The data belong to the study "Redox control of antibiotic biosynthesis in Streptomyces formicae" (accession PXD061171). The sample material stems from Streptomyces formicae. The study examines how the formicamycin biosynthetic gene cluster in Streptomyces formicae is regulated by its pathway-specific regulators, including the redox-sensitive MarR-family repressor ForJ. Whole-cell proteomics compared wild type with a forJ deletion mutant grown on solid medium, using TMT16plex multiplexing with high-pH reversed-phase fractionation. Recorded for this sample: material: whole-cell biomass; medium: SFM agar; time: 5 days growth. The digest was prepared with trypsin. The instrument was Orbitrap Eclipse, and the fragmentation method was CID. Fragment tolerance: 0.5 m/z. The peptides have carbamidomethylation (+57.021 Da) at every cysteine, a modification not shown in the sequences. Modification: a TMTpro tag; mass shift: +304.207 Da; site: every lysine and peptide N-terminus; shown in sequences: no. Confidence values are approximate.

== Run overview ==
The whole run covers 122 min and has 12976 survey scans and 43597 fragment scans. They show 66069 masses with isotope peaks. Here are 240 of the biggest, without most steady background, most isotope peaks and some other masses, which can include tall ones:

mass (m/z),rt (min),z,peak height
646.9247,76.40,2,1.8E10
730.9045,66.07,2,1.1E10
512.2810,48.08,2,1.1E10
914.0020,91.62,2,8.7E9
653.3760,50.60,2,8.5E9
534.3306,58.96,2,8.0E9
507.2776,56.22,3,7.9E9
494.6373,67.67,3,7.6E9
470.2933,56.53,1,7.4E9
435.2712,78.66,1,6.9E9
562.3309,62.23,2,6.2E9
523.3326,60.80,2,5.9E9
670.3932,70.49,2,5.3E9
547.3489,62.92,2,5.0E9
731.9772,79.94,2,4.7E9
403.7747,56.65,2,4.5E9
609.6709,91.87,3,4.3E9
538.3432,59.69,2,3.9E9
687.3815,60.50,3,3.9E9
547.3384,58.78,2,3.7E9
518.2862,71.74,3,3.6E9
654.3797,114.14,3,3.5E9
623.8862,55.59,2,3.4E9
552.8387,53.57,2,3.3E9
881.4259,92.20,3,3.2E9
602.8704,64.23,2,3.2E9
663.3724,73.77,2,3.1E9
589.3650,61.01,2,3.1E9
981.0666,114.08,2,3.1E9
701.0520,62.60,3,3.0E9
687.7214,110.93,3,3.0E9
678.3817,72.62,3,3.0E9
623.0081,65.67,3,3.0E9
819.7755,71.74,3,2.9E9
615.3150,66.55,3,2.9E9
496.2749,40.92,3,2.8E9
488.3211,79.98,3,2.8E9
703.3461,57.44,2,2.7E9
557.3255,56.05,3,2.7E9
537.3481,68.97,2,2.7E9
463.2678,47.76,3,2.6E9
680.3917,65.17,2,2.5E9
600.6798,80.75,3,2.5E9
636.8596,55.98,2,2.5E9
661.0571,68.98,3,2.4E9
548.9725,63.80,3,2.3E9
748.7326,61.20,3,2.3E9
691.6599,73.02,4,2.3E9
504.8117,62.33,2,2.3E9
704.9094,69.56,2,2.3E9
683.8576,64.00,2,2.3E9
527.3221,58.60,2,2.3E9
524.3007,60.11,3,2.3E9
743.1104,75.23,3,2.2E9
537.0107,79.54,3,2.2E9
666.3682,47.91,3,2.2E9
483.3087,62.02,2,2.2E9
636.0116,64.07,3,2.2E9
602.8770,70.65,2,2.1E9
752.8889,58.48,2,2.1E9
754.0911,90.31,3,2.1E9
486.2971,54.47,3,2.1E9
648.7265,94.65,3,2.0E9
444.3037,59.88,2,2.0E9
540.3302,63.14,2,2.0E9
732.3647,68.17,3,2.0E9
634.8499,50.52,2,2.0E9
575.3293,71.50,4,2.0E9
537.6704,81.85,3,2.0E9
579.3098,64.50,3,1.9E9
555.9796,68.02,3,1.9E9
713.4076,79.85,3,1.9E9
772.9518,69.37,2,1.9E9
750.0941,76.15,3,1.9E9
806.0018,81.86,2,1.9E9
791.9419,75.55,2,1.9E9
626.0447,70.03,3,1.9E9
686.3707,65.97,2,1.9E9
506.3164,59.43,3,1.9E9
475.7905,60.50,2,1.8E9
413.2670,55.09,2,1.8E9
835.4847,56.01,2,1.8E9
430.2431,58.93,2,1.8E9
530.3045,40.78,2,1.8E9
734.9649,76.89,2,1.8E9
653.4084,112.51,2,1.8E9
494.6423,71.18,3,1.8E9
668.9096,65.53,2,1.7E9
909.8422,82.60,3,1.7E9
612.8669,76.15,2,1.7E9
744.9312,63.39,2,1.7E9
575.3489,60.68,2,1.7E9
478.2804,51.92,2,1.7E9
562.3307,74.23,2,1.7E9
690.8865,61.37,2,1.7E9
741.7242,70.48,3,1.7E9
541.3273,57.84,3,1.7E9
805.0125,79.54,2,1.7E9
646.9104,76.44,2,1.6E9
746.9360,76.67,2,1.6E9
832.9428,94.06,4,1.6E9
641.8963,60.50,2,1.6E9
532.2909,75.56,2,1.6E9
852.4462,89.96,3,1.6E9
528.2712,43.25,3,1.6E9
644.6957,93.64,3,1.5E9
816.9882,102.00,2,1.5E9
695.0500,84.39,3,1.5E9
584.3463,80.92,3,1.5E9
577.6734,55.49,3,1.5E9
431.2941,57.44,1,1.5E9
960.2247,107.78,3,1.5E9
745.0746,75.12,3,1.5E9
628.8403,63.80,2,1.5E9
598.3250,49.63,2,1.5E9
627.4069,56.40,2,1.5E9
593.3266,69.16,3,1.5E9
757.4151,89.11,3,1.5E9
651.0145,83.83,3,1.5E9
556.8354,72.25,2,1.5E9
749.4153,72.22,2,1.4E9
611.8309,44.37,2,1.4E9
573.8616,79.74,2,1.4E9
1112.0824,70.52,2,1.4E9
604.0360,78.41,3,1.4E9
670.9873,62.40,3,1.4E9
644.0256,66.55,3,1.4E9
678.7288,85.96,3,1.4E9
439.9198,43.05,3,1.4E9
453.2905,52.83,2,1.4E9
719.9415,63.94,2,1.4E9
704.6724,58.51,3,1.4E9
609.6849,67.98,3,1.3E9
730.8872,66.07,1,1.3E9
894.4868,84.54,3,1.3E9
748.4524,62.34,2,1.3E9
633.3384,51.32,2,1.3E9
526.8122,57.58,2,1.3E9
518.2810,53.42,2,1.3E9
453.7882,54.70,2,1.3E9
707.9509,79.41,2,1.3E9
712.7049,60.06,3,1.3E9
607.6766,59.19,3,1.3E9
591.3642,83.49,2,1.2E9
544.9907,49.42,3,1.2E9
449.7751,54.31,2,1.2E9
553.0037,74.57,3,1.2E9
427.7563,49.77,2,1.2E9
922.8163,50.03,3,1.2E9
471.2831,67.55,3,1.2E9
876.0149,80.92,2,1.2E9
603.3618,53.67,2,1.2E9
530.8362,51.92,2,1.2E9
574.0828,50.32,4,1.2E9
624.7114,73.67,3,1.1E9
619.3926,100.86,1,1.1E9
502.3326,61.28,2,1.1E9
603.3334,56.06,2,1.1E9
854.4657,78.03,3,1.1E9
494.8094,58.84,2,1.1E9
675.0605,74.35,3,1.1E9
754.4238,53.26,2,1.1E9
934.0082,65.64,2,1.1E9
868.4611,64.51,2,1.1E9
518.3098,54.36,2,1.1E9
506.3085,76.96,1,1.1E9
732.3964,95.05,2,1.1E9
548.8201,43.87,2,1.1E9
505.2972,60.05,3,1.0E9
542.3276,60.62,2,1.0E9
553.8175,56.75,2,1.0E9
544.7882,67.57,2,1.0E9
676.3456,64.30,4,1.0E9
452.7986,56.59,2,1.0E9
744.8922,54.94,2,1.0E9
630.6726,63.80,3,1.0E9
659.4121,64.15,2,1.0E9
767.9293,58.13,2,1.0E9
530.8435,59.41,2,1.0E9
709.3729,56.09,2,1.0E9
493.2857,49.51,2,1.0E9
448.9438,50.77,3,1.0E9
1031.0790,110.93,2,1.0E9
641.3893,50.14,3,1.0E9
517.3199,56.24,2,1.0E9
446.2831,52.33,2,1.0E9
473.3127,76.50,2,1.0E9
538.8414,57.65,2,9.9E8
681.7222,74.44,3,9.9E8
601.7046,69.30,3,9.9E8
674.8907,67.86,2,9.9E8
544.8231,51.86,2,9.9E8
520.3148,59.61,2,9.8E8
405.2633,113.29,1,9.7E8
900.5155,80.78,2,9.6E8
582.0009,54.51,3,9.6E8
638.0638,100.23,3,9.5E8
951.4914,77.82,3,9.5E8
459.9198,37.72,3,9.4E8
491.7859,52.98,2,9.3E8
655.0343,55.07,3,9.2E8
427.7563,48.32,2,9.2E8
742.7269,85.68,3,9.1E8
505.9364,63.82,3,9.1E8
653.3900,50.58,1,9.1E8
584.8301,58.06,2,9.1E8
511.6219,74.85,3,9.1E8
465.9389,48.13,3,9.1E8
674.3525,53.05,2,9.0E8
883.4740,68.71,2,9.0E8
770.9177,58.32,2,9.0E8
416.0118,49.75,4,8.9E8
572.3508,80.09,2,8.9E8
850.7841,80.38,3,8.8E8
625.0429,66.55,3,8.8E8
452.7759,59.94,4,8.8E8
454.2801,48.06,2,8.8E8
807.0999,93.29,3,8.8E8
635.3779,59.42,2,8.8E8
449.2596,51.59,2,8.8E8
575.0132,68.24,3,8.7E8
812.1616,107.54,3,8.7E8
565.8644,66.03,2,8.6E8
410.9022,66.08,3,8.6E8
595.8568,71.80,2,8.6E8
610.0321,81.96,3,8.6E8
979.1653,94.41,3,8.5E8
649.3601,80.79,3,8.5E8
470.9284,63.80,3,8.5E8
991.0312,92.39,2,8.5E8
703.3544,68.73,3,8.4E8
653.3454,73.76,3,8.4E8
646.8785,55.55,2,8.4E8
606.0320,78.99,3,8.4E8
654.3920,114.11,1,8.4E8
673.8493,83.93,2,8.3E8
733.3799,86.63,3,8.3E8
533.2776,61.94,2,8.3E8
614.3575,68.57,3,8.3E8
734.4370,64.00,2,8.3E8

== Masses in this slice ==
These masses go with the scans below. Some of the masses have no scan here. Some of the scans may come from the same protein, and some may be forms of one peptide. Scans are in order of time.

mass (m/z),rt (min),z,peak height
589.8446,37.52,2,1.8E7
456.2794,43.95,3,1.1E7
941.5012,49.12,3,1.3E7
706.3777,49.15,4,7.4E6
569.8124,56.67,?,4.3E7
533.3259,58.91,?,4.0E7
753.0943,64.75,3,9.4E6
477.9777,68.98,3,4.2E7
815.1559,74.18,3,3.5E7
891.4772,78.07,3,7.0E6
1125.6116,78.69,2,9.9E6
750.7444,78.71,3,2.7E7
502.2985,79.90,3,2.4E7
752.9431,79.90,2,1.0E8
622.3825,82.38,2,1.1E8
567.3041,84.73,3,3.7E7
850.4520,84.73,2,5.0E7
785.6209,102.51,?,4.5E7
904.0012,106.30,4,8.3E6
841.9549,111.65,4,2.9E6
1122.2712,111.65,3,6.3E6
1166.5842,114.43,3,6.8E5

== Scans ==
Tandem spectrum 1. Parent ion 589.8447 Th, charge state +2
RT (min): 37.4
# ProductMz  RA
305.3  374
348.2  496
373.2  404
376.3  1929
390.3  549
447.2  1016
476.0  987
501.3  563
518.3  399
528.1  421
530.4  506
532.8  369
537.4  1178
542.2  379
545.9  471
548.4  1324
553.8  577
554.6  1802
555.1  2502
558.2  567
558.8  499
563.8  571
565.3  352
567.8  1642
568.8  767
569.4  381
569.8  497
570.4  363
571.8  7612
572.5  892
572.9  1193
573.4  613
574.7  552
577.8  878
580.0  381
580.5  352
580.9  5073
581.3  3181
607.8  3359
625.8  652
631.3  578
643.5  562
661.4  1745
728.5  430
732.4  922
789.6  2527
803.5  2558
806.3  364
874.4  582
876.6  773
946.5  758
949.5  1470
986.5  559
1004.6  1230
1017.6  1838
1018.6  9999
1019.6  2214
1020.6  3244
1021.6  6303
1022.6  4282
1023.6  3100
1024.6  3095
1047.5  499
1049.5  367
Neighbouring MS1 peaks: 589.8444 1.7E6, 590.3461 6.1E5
Candidates, best first:
1. AATIQSQR (confidence 99%)
Fragment ions: prec-H2O++ 580.9, y7 803.5, b5 789.6, b1 376.3, b4 661.4, b3 548.4, b7 1004.6, b2 447.2, y6 732.4, b6 876.6, y4-NH3 501.3, b4-H2O 643.5, b7-H2O 986.5, y3 390.3, b3-H2O 530.4, a1 348.2, y3-NH3 373.2, y4 518.3

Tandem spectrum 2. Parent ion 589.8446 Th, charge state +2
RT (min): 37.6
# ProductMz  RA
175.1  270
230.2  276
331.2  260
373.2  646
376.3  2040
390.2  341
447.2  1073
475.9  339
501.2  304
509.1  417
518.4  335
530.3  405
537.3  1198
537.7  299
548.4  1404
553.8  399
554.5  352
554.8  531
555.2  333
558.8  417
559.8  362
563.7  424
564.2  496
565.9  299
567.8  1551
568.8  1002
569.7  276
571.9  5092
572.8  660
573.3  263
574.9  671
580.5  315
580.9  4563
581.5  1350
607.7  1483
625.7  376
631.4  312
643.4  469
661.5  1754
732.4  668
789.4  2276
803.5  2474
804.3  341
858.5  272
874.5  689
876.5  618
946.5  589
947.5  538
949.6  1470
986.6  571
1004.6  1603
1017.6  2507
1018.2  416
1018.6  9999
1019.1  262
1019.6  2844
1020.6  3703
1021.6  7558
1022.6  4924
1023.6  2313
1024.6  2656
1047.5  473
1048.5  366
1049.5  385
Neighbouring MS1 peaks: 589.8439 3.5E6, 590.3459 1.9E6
Same precursor as scan 1 and at about the same time. Recurring here: scan 1's b3, b4, b5, b6, b7, y3, y6 and y7.
Candidates, best first:
1. AATIQSQR (confidence 99%)
Fragment ions: prec-H2O++ 580.9, y7 803.5, b5 789.4, b1 376.3, b4 661.5, b7 1004.6, b3 548.4, b2 447.2, y6 732.4, y3-NH3 373.2, b6 876.5, b7-H2O 986.6, b4-H2O 643.4, b3-H2O 530.3, y3 390.2, y5 631.4, y4-NH3 501.2, b6-H2O 858.5, y1 175.1

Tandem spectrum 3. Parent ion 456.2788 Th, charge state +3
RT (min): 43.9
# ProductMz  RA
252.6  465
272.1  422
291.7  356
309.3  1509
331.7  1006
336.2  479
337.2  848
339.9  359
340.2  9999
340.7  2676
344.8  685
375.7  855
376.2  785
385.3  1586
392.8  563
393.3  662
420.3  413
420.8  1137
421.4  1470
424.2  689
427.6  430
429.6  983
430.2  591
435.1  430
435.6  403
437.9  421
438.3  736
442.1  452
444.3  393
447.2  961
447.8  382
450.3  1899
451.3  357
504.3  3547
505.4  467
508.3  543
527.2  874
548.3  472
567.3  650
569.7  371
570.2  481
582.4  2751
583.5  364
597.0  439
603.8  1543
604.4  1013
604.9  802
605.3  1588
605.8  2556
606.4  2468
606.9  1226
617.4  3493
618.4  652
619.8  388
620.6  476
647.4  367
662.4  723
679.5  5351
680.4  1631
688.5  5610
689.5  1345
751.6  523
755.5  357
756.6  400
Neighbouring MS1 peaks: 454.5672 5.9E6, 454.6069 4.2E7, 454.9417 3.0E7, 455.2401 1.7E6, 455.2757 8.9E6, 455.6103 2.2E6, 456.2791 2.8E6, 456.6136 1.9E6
Candidates, best first:
1. AQLAPPGRPR (confidence 99%)
Fragment ions: y6++ 340.2, b4 688.5, y6 679.5, b2 504.3, b3 617.4, y5 582.4, y6 13C 680.4, b4 13C 689.5, y7++ 375.7, b3 13C 618.4, b2 13C 505.4, b9++ 597.0, y2 272.1, y5 13C 583.5

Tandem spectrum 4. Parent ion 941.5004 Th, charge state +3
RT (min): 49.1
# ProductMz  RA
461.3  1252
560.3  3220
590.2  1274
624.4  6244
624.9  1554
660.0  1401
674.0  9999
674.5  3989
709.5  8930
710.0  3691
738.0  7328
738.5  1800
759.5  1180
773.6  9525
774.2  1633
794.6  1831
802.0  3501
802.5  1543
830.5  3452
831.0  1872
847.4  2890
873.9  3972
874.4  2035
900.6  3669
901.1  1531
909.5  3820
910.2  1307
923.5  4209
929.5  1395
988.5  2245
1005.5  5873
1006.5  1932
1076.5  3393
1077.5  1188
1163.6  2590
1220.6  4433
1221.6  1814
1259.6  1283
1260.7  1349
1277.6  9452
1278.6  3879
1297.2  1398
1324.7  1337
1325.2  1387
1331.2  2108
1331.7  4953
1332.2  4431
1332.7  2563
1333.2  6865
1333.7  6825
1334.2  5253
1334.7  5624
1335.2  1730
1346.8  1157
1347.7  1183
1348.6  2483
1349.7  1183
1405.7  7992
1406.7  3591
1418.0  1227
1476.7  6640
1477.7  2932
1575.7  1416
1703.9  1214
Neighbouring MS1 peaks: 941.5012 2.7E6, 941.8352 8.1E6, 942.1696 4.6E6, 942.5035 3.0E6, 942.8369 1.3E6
Candidates, best first:
1. GKPVEQVAGAGGSAGTGAEESAGAR (confidence 99%)
Fragment ions: b7++ 674.0, b10++ 773.6, y15 1277.6, b8++ 709.5, y17 1405.7, b9++ 738.0, y18 1476.7, b6++ 624.4, y11 1005.5, y14 1220.6, b13++ 873.9, y15 13C 1278.6, b14++ 909.5, b14-H2O++ 900.6, y17 13C 1406.7, b11++ 802.0, b12++ 830.5, y12 1076.5, b5++ 560.3, y18 13C 1477.7, y9 847.4, y13 1163.6, y16 1348.6, b16++ or y11-NH3 988.5, y11 13C 1006.5, b2 794.6, y14 13C 1221.6, y19 1575.7, b22++ 1260.7, b24++ 1324.7, y15-H2O 1259.6, y6 590.2, y5 461.3, b8 1418.0, y20 1703.9, y12 13C 1077.5, y16 13C 1349.7, b7 13C 1347.7, b7 1346.8

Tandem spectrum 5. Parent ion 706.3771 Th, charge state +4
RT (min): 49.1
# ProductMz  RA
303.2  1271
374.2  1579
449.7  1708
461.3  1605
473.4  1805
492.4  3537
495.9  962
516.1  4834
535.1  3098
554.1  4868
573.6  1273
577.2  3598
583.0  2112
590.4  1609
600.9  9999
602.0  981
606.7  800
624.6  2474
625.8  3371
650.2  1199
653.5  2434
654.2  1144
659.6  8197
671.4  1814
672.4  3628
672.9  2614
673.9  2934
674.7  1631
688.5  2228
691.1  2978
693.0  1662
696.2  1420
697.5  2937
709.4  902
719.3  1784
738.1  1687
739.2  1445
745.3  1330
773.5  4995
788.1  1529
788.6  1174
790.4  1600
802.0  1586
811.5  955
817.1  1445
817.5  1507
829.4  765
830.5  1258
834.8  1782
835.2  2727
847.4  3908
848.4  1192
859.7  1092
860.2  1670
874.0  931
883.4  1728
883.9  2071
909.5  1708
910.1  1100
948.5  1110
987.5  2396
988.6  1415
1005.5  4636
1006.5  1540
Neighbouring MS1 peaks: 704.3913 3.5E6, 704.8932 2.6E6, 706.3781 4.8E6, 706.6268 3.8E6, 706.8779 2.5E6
Same neutral mass as scan 4, in a different charge state and at about the same time. The peaks in common include that scan's b11++, b12++, b13++, b14++, y5, y6, y9 and y11.
Candidates, best first:
1. GKPVEQVAGAGGSAGTGAEESAGAR (confidence 99%)
Fragment ions: b10++ 773.5, y11 1005.5, y9 847.4, b7++ 673.9, b6++ 624.6, y7 719.3, b14++ 909.5, b9++ 738.1, y6 590.4, y5 461.3, y8 790.4, b11++ 802.0, y4 374.2, y11 13C 1006.5, y3 303.2, b12++ 830.5, y9 13C 848.4, y19++ 788.6, y10 948.5, b4++ 495.9, b13++ 874.0, b8++ 709.4, y9-H2O 829.4

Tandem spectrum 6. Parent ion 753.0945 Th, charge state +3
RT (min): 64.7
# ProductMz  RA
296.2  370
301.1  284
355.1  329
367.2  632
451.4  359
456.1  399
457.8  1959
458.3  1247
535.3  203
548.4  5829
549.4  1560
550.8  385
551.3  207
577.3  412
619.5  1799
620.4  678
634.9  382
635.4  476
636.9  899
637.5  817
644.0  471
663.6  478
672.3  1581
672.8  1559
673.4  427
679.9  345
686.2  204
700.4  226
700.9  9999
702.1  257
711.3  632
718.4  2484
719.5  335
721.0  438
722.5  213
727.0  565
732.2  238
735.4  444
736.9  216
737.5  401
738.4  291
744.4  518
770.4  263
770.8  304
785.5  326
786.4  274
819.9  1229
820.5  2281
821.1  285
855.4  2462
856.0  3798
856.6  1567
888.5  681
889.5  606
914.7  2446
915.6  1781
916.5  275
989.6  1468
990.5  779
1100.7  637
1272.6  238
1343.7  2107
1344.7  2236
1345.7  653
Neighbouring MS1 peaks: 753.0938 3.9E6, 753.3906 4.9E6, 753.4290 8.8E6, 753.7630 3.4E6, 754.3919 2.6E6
Candidates, best first:
1. GGGTPDVTPDAAPVVAPK (confidence 99%)
Fragment ions: y2 548.4, b16++ 856.0, y4 718.4, y6 914.7, b12 1343.7, y6++ 457.8, y3 619.5, y6 13C 915.6, b12++ 672.3, y2 13C 549.4, b8 989.6, b3-H2O 458.3, b15++ 819.9, b11++ 636.9, b8 13C 990.5, b7 888.5, y3 13C 620.4, b13++ 721.0, b4 577.3, y10++ 634.9, y1 451.4, y4 13C 719.5, b11 1272.6

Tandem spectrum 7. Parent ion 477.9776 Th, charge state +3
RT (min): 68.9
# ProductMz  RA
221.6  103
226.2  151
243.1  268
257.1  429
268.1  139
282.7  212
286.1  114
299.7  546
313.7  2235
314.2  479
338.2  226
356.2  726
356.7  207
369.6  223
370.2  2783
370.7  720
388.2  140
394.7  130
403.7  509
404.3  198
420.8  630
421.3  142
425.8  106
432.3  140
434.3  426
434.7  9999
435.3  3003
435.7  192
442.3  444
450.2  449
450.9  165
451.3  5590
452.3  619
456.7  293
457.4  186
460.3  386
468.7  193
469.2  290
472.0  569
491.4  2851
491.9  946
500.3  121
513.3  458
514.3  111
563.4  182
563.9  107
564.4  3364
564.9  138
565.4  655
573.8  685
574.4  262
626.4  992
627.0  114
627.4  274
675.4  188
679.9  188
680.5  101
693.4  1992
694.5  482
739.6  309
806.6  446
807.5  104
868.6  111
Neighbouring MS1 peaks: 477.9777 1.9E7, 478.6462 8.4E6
Candidates, best first:
1. HALLELK (confidence 99%)
Fragment ions: b5++ 434.7, y1 451.3, y2 564.4, b6++ 491.4, b4++ 370.2, b3++ 313.7, y3 693.4, b3 626.4, y1 13C 452.3, y4++ 403.7, y3 13C 694.5, b2 513.3, y4 806.6, b1 442.3, y1-NH3 434.3, y5++ 460.3, b4 739.6, y2++ 282.7, b2 13C 514.3, y4 13C 807.5

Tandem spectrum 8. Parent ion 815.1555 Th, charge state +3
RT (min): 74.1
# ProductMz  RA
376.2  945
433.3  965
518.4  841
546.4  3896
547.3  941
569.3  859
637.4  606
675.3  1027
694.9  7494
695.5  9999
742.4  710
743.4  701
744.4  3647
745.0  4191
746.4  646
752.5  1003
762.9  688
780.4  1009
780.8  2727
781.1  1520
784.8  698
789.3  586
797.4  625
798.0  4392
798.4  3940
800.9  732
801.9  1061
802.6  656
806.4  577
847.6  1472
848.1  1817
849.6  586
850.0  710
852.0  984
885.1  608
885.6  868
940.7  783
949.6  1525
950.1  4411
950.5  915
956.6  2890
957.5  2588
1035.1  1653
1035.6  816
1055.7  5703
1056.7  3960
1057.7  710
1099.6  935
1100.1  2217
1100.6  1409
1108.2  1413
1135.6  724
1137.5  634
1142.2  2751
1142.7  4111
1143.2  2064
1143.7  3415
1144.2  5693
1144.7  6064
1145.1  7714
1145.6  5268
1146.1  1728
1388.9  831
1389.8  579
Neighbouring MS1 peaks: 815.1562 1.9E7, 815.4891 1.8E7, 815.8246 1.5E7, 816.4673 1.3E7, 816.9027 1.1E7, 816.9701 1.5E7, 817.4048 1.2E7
Candidates, best first:
1. AGLPVVVDKPIAGTAAEAR (confidence 99%)
Fragment ions: y11++ 694.9, b8 1055.7, y16++ 950.1, b8 13C 1056.7, b3 546.4, b9++ 744.4, y10 956.6, b17++ 1100.1, y13++ 801.9, y7 675.3, y12++ 752.5, b2 433.3, b1 376.2, b3 13C 547.3, a3 518.4, y11 1388.9, b16++ 1035.6, b7 940.7, b11++ 850.0, b5 742.4, y8 746.4, b12++ 885.1, y11 13C 1389.8

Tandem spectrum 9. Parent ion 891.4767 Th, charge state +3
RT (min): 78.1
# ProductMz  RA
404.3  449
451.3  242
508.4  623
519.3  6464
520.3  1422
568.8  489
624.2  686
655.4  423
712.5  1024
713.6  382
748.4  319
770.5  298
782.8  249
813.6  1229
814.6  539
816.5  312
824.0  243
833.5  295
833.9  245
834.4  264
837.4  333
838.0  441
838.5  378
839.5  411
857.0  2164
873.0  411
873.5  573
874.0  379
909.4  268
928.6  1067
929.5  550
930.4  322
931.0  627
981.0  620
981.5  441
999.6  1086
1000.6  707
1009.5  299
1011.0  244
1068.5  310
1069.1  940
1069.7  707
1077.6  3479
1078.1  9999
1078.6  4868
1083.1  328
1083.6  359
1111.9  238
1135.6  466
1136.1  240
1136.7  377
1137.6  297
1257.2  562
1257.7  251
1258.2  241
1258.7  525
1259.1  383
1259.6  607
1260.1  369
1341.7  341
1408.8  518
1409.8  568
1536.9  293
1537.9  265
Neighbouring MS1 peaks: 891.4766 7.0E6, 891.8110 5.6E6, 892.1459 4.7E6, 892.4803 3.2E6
Candidates, best first:
1. VDPPGLPELADQHADTGFGK (confidence 99%)
Fragment ions: y18++ 1078.1, b2 519.3, b2 13C 520.3, y5 813.6, y7 999.6, y6 928.6, y4 712.5, y2 508.4, b11 13C 1409.8, y6 13C 929.5, y5 13C 814.6, b11 1408.8, y8++ 568.8, b1 404.3, y3 655.4, b14++ 873.0, b18++ 1083.1, b17++ 1009.5, b5 770.5, b12 1536.9, b12 13C 1537.9, y1 451.3

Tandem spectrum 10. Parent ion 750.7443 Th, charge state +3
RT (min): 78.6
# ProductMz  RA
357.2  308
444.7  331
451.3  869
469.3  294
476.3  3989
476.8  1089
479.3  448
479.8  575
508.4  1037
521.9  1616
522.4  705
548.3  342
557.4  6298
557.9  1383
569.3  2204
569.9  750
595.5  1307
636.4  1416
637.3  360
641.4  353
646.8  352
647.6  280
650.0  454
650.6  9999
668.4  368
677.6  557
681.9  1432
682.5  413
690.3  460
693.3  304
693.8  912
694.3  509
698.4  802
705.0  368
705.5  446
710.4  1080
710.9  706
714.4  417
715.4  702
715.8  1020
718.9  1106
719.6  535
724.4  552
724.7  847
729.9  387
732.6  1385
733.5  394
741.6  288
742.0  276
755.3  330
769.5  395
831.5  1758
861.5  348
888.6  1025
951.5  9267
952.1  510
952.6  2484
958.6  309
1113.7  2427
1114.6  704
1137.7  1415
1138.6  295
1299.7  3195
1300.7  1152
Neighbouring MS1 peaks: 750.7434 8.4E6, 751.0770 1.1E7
Candidates, best first:
1. VLDAQGPGAWPVCSGK (confidence 99%)
Fragment ions: b10++ 650.6, y6 951.5, b9++ 557.4, y6++ 476.3, b10 1299.7, b9 1113.7, y7++ 569.3, b5 831.5, b8++ 521.9, y10++ 681.9, y7 1137.7, y3 595.5, b10 13C 1300.7, y11++ 710.4, y2 508.4, b6 888.6, y1 451.3, b9 13C 1114.6, b10-H2O++ 641.4, y7 13C 1138.6

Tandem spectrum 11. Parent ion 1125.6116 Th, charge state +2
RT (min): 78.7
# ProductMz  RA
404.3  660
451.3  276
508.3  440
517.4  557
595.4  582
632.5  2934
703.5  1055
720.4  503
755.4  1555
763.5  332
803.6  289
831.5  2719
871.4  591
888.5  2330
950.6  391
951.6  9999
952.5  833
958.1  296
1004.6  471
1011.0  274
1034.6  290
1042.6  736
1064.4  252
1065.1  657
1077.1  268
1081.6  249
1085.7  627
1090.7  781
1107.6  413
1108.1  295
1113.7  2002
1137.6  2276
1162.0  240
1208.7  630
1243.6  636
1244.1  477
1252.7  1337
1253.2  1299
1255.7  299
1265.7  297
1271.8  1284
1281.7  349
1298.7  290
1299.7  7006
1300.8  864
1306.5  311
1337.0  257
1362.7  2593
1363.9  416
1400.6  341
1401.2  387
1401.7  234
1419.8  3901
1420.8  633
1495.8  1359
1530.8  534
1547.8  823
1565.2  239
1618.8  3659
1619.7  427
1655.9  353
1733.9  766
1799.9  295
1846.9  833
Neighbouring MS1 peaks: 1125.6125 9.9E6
The same neutral mass as scan 10, at another charge and at about the same time. The peaks in common include scan 10's b6, b9, b10, y1, y2, y3, y6 and y7.
Candidates, best first:
1. VLDAQGPGAWPVCSGK (confidence 99%)
Fragment ions: y6 951.6, b10 1299.7, y11 1419.8, y13 1618.8, b3 632.5, b5 831.5, y10 1362.7, b6 888.5, y7 1137.6, b9 1113.7, y4 755.4, b12 1495.8, a10 1271.8, b4 703.5, b10 13C 1300.8, y6 13C 952.5, y15 1846.9, y12 1547.8, y14 1733.9, b8 1042.6, b1 404.3, y11 13C 1420.8, y8 1208.7, a9 1085.7, b6-NH3 871.4, y3 595.4, b2 517.4, y12-NH3 1530.8, y2 508.3, y13 13C 1619.7, y10 13C 1363.9, b13 1655.9, b10-H2O 1281.7, y9 1265.7, b15 1799.9, a5 803.6, y1 451.3

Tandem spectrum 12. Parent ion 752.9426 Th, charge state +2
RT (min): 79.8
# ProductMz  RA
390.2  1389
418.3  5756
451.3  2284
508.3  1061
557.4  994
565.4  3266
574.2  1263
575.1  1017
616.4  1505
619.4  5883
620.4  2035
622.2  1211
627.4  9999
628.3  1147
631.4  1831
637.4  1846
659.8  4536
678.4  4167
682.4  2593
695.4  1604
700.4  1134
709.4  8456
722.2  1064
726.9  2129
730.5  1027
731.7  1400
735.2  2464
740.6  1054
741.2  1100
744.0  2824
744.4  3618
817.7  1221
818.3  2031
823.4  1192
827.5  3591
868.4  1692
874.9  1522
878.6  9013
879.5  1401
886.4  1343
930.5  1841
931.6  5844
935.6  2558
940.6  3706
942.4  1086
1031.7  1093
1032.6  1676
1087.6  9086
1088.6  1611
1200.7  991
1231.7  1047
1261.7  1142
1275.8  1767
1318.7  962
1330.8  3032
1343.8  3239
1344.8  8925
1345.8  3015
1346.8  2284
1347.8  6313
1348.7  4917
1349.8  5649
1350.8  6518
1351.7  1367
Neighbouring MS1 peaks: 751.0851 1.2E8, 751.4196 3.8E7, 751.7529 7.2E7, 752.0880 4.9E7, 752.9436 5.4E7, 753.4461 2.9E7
Candidates, best first:
1. LFLAEGPQAVR (confidence 99%)
Fragment ions: y6 627.4, y10 1087.6, b5 878.6, b1 418.3, b3 678.4, y9 940.6, prec-H2O++ 744.4, y8 827.5, b2 565.4, b10 1330.8, b6 935.6, b7 1032.6, y10 13C 1088.6, b5 13C 879.5, y6 13C 628.3, b9 1231.7

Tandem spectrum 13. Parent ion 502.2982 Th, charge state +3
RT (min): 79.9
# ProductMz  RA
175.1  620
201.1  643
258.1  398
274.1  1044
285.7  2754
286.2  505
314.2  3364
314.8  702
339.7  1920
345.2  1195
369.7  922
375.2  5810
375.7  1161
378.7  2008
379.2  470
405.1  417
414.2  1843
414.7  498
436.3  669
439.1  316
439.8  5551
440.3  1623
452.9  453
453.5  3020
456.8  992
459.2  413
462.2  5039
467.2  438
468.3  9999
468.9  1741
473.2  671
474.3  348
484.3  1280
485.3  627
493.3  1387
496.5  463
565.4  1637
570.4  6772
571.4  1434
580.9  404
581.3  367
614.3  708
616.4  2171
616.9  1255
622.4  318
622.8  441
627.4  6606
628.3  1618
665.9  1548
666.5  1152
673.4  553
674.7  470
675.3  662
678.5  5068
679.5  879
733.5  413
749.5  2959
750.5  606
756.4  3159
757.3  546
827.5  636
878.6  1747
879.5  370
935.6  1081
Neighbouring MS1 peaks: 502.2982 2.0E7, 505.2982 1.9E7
The same neutral mass as scan 12, in a different charge state and at about the same time. Recurring here: that scan's b2, b3, b5, b6, y6 and y8.
Candidates, best first:
1. LFLAEGPQAVR (confidence 99%)
Fragment ions: b6++ 468.3, y5 570.4, y6 627.4, b5++ 439.8, b3 678.5, y6++ 314.2, y7 756.4, b4 749.5, y5++ 285.7, b9++ 616.4, y7++ 378.7, b3++ 339.7, y8++ 414.2, b5 878.6, b2 565.4, y6 13C 628.3, b10++ 665.9, y5 13C 571.4, y3 345.2, b6 935.6, y2 274.1, y7-H2O++ 369.7, b3 13C 679.5, y4 473.2, y8 827.5, y1 175.1, b4 13C 750.5, y7 13C 757.3, b8++ 580.9, b5 13C 879.5

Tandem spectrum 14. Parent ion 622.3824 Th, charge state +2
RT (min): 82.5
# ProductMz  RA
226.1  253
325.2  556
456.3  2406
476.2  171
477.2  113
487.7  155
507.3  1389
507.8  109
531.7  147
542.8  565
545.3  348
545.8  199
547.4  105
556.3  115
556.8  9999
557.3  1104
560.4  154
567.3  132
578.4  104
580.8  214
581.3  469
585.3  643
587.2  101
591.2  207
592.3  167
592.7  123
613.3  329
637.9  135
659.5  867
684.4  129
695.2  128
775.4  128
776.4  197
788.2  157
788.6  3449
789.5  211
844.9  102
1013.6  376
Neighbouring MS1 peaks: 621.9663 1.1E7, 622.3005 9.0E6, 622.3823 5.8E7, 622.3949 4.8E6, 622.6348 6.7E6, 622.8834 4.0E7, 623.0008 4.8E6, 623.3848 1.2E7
Candidates, best first:
1. AIAVEPQVL (confidence 99%)
Fragment ions: b5 788.6, y4 456.3, b4 659.5, y5 585.3, b7 1013.6, prec-H2O++ 613.3, b5 13C 789.5

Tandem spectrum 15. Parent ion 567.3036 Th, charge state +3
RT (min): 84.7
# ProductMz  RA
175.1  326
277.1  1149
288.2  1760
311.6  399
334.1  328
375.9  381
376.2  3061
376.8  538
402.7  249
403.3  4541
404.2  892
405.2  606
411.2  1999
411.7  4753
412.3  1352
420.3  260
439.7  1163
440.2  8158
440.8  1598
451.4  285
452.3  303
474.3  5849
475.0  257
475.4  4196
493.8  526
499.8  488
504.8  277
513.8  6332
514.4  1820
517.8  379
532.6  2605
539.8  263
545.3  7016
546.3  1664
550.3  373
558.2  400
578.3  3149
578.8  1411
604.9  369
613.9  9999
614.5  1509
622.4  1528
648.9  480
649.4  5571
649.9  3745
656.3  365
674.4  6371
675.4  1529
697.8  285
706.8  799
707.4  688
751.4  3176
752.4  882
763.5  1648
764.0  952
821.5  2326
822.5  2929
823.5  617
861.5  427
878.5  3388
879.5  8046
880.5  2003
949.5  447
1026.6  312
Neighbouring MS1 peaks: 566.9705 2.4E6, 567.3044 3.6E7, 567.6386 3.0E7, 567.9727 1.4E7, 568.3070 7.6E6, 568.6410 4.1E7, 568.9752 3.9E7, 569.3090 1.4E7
Candidates, best first:
1. AVFEAGFEAADLR (confidence 99%)
Fragment ions: b6 879.5, y5 545.3, y6 674.4, b7++ 513.8, y4 474.3, b10++ 649.4, y3 403.3, y8 878.5, b4 751.4, b8++ 578.3, b1 376.2, b5 822.5, y7 821.5, b6 13C 880.5, y7++ 411.2, y2 288.2, y5 13C 546.3, b12++ 763.5, y6 13C 675.4, b3 622.4, y8++ 439.7, y3 13C 404.2, b4 13C 752.4, b11++ 706.8, b5 13C 823.5, y9 949.5, y6-H2O 656.3, y1 175.1, b7 1026.6, b7-H2O++ 504.8, y10++ 539.8

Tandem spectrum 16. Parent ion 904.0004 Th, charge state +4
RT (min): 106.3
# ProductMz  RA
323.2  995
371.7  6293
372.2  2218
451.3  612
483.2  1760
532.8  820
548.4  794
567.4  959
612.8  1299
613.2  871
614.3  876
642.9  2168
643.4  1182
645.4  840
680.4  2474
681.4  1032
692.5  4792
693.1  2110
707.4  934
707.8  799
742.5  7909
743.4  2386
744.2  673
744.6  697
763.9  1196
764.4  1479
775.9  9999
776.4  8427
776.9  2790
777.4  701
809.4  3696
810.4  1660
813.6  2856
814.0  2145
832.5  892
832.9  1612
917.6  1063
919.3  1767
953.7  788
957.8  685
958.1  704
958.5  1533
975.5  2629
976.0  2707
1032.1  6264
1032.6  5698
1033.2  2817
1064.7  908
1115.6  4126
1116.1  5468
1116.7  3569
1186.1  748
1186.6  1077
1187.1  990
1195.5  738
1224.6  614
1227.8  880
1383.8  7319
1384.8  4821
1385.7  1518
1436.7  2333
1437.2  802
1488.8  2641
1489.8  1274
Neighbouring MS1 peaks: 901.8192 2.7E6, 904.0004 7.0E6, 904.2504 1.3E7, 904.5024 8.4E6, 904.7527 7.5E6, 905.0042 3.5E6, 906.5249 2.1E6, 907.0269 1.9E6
Candidates, best first:
1. LAELADFYGVPVQELLPGTAPGGAAEPPPK (confidence 90%)
Fragment ions: y14++ 775.9, y4 742.5, b10 1383.8, y4++ 371.7, b16++ 1032.1, b10 13C 1384.8, b10++ 692.5, y20++ 1115.6, b15++ 975.5, y4 13C 743.4, y13-NH3 or b26++ 1436.7, y15++ 832.9, y10++ 612.8, b6 917.6, y3++ 323.2, b7 1064.7, b8 1227.8, y3 645.4, y2 548.4, y17++ 953.7, b20-H2O++ 1186.1, b20++ 1195.5, y10 1224.6, y1 451.3

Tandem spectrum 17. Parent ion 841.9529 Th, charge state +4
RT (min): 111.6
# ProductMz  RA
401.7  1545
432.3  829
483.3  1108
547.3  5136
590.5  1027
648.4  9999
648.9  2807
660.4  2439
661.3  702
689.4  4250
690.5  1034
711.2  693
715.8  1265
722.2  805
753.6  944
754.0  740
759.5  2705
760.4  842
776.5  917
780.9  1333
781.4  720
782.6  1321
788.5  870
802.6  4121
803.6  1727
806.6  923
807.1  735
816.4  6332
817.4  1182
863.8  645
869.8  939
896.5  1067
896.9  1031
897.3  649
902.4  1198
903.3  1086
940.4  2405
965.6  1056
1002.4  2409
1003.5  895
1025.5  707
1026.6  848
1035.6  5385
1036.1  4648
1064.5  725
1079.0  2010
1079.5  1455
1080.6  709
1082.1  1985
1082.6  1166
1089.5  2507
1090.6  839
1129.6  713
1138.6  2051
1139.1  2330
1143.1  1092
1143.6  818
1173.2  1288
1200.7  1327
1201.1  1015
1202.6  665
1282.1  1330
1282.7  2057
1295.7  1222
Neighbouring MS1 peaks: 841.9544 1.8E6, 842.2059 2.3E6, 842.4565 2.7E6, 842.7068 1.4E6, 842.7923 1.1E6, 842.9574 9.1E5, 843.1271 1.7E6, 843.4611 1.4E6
Candidates, best first:
1. TLAVIYDQSPSVLTEQLISWGVLDADAR (confidence 99%)
Fragment ions: b9++ 648.4, y8 816.4, y19++ 1035.6, y5 547.3, b4 689.4, b5 802.6, y7 759.5, y10 1089.5, y6 660.4, y9 1002.4, b18++ 1139.1, y20++ 1079.0, b17++ 1082.1, b5 13C 803.6, y23++ 1282.1, y22++ 1200.7, b19-H2O++ 1173.2, b9 1295.7, y8 13C 817.4, y21++ 1143.1, b6 965.6, b4 13C 690.5, b3 590.5, y9 13C 1003.5, y7 13C 760.4, y10 13C 1090.6, y4 432.3, b18-H2O++ 1129.6, b16++ 1025.5, y6 13C 661.3, y11 1202.6

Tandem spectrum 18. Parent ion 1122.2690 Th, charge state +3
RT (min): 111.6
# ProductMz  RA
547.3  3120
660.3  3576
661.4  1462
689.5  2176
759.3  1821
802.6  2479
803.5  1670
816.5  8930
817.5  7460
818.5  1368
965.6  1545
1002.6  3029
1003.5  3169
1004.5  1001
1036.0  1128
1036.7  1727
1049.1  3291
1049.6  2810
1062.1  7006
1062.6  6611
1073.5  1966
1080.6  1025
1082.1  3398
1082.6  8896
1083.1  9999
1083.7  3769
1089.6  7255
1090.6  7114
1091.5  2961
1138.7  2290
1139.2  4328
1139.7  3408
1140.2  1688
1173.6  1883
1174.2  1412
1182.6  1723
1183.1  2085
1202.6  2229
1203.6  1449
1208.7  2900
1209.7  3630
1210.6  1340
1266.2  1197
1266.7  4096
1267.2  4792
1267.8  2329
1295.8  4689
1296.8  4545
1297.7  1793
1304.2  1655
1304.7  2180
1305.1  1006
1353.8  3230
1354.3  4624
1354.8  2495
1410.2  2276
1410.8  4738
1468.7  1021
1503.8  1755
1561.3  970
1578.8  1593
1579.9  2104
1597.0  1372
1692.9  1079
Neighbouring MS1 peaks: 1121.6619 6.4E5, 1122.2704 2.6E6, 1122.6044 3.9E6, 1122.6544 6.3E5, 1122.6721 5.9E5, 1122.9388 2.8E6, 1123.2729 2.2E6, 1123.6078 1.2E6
The same neutral mass as scan 17, at another charge and at about the same time. The peaks in common include scan 17's y5, y6, y7, y8, y9, y10, y11 and y19++.
Candidates, best first:
1. TLAVIYDQSPSVLTEQLISWGVLDADAR (confidence 99%)
Fragment ions: y8 816.5, y10 1089.6, b9 1295.8, b9 13C 1296.8, y6 660.3, b17++ 1082.1, y5 547.3, y9 1002.6, b8 1208.7, b5 802.6, b18++ 1138.7, b23++ 1410.2, y11 1202.6, b4 689.5, y7 759.3, b19++ 1182.6, b5 13C 803.5, b21++ 1304.2, b12 1578.8, b6 965.6, y6 13C 661.4, y11 13C 1203.6, b20-H2O++ 1266.2, y19++ 1036.0, b7 1080.6

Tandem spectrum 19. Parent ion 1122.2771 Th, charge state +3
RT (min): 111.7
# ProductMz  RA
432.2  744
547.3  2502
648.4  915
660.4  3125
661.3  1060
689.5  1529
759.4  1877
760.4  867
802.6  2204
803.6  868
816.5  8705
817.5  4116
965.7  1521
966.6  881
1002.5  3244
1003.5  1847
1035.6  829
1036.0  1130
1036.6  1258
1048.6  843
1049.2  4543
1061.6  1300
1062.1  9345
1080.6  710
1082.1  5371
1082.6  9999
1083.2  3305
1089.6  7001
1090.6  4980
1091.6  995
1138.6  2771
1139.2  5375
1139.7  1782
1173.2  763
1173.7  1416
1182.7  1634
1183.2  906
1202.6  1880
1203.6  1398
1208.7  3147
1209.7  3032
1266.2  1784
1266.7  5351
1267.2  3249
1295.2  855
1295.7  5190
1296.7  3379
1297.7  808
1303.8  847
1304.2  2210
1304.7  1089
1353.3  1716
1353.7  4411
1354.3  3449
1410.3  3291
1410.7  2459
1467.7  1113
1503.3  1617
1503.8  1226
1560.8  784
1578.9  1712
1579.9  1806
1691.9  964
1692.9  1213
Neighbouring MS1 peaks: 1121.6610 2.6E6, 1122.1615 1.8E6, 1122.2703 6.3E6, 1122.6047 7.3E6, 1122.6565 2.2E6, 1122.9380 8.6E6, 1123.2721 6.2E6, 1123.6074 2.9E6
The same precursor as scan 18 and at about the same time. The peaks in common include scan 18's y5, y6, y7, y8, y9, y10, y11 and y19++.
Candidates, best first:
1. TLAVIYDQSPSVLTEQLISWGVLDADAR (confidence 90%)
Fragment ions: y8 816.5, y10 1089.6, b17++ 1082.1, b9 1295.7, y10 13C 1090.6, y8 13C 817.5, b9 13C 1296.7, b23++ 1410.3, y9 1002.5, b8 1208.7, y6 660.4, b8 13C 1209.7, b18++ 1138.6, y5 547.3, b5 802.6, y11 1202.6, y7 759.4, y9 13C 1003.5, b12 13C 1579.9, b20-H2O++ 1266.2, b22++ 1353.3, b12 1578.9, b25++ 1503.3, b4 689.5, b6 965.7, y11 13C 1203.6, b13 13C 1692.9, y19++ 1036.0, b24++ 1467.7, y6 13C 661.3, b13 1691.9, b9++ 648.4, b6 13C 966.6, b5 13C 803.6, y7 13C 760.4, b21++ 1303.8, b19-H2O++ 1173.2, y4 432.2, b7 1080.6

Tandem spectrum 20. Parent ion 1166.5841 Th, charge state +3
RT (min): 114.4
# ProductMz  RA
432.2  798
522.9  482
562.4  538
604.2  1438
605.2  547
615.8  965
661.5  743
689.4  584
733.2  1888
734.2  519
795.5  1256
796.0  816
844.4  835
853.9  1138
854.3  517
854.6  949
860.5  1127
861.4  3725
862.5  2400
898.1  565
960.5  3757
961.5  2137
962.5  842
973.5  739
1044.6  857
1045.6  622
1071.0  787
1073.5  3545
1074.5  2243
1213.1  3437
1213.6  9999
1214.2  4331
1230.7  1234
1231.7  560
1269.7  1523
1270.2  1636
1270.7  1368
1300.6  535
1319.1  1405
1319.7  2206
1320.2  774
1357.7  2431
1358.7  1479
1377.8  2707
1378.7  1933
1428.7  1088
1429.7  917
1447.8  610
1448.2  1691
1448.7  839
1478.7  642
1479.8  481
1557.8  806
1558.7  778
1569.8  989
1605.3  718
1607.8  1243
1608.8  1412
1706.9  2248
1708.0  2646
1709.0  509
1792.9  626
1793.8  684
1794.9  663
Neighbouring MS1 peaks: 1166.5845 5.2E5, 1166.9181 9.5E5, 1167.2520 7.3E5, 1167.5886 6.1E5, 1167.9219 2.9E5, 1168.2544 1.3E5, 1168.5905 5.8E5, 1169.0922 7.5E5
Candidates, best first: not identified

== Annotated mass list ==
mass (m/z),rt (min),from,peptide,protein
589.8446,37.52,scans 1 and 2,AATIQSQR,Transcriptional Regulator BldD (A0A291Q3F1)
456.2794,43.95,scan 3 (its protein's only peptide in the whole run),AQLAPPGRPR,INTEGRAL MEMBRANE PROTEIN (Rhomboid family) (A0A291QKA7) (rests on one peptide)
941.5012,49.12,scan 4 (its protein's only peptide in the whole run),GKPVEQVAGAGGSAGTGAEESAGAR,Putative two-component system response regulator (A0A291Q5W1) (rests on one peptide)
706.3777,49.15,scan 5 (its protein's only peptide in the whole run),GKPVEQVAGAGGSAGTGAEESAGAR,Putative two-component system response regulator (A0A291Q5W1) (rests on one peptide)
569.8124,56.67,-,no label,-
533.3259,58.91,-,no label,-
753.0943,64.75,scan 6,GGGTPDVTPDAAPVVAPK,Putative secreted protein (A0A291QLE7)
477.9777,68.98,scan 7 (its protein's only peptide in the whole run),HALLELK,RNA polymerase sigma factor (A0ABY3WSQ8) (rests on one peptide)
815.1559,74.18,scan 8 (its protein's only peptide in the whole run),AGLPVVVDKPIAGTAAEAR,Myo-inositol 2-dehydrogenase (A0A291Q973) (rests on one peptide)
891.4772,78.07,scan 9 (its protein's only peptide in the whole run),VDPPGLPELADQHADTGFGK,CAIB/BAIF family protein (A0A291Q4T8) (rests on one peptide)
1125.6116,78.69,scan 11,VLDAQGPGAWPVCSGK,Putative secreted protein (A0A291QLE7)
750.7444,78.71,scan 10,VLDAQGPGAWPVCSGK,Putative secreted protein (A0A291QLE7)
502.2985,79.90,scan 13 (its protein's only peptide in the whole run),LFLAEGPQAVR,tRNA (Guanosine(18)-2'-O)-methyltransferase (A0A291Q479) (rests on one peptide)
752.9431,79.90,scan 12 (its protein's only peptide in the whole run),LFLAEGPQAVR,tRNA (Guanosine(18)-2'-O)-methyltransferase (A0A291Q479) (rests on one peptide)
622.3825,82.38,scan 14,AIAVEPQVL,Phosphate transport ATP-binding protein PstB (A0A291QAK4)
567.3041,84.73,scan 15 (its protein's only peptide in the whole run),AVFEAGFEAADLR,DUF5107 domain-containing protein (A0A291QJF6) (rests on one peptide)
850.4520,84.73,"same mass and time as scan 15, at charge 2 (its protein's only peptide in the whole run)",AVFEAGFEAADLR,DUF5107 domain-containing protein (A0A291QJF6) (rests on one peptide)
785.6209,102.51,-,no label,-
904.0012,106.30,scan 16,LAELADFYGVPVQELLPGTAPGGAAEPPPK,Transcriptional Regulator BldD (A0A291Q3F1)
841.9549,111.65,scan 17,TLAVIYDQSPSVLTEQLISWGVLDADAR,Transcriptional Regulator BldD (A0A291Q3F1)
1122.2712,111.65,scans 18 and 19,TLAVIYDQSPSVLTEQLISWGVLDADAR,Transcriptional Regulator BldD (A0A291Q3F1)
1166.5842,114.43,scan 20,no label,-

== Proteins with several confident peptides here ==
- Scans 1, 2, 16, 17, 18 and 19: 3 peptides of Transcriptional Regulator BldD (KY5_1272, A0A291Q3F1). These scans cover residues 63-92, 115-122 and 139-166 of its 174 residues.
- Scans 6, 10 and 11: 2 peptides of Putative secreted protein (KY5_7364, A0A291QLE7). These scans cover residues 105-120 and 126-143 of its 428 residues.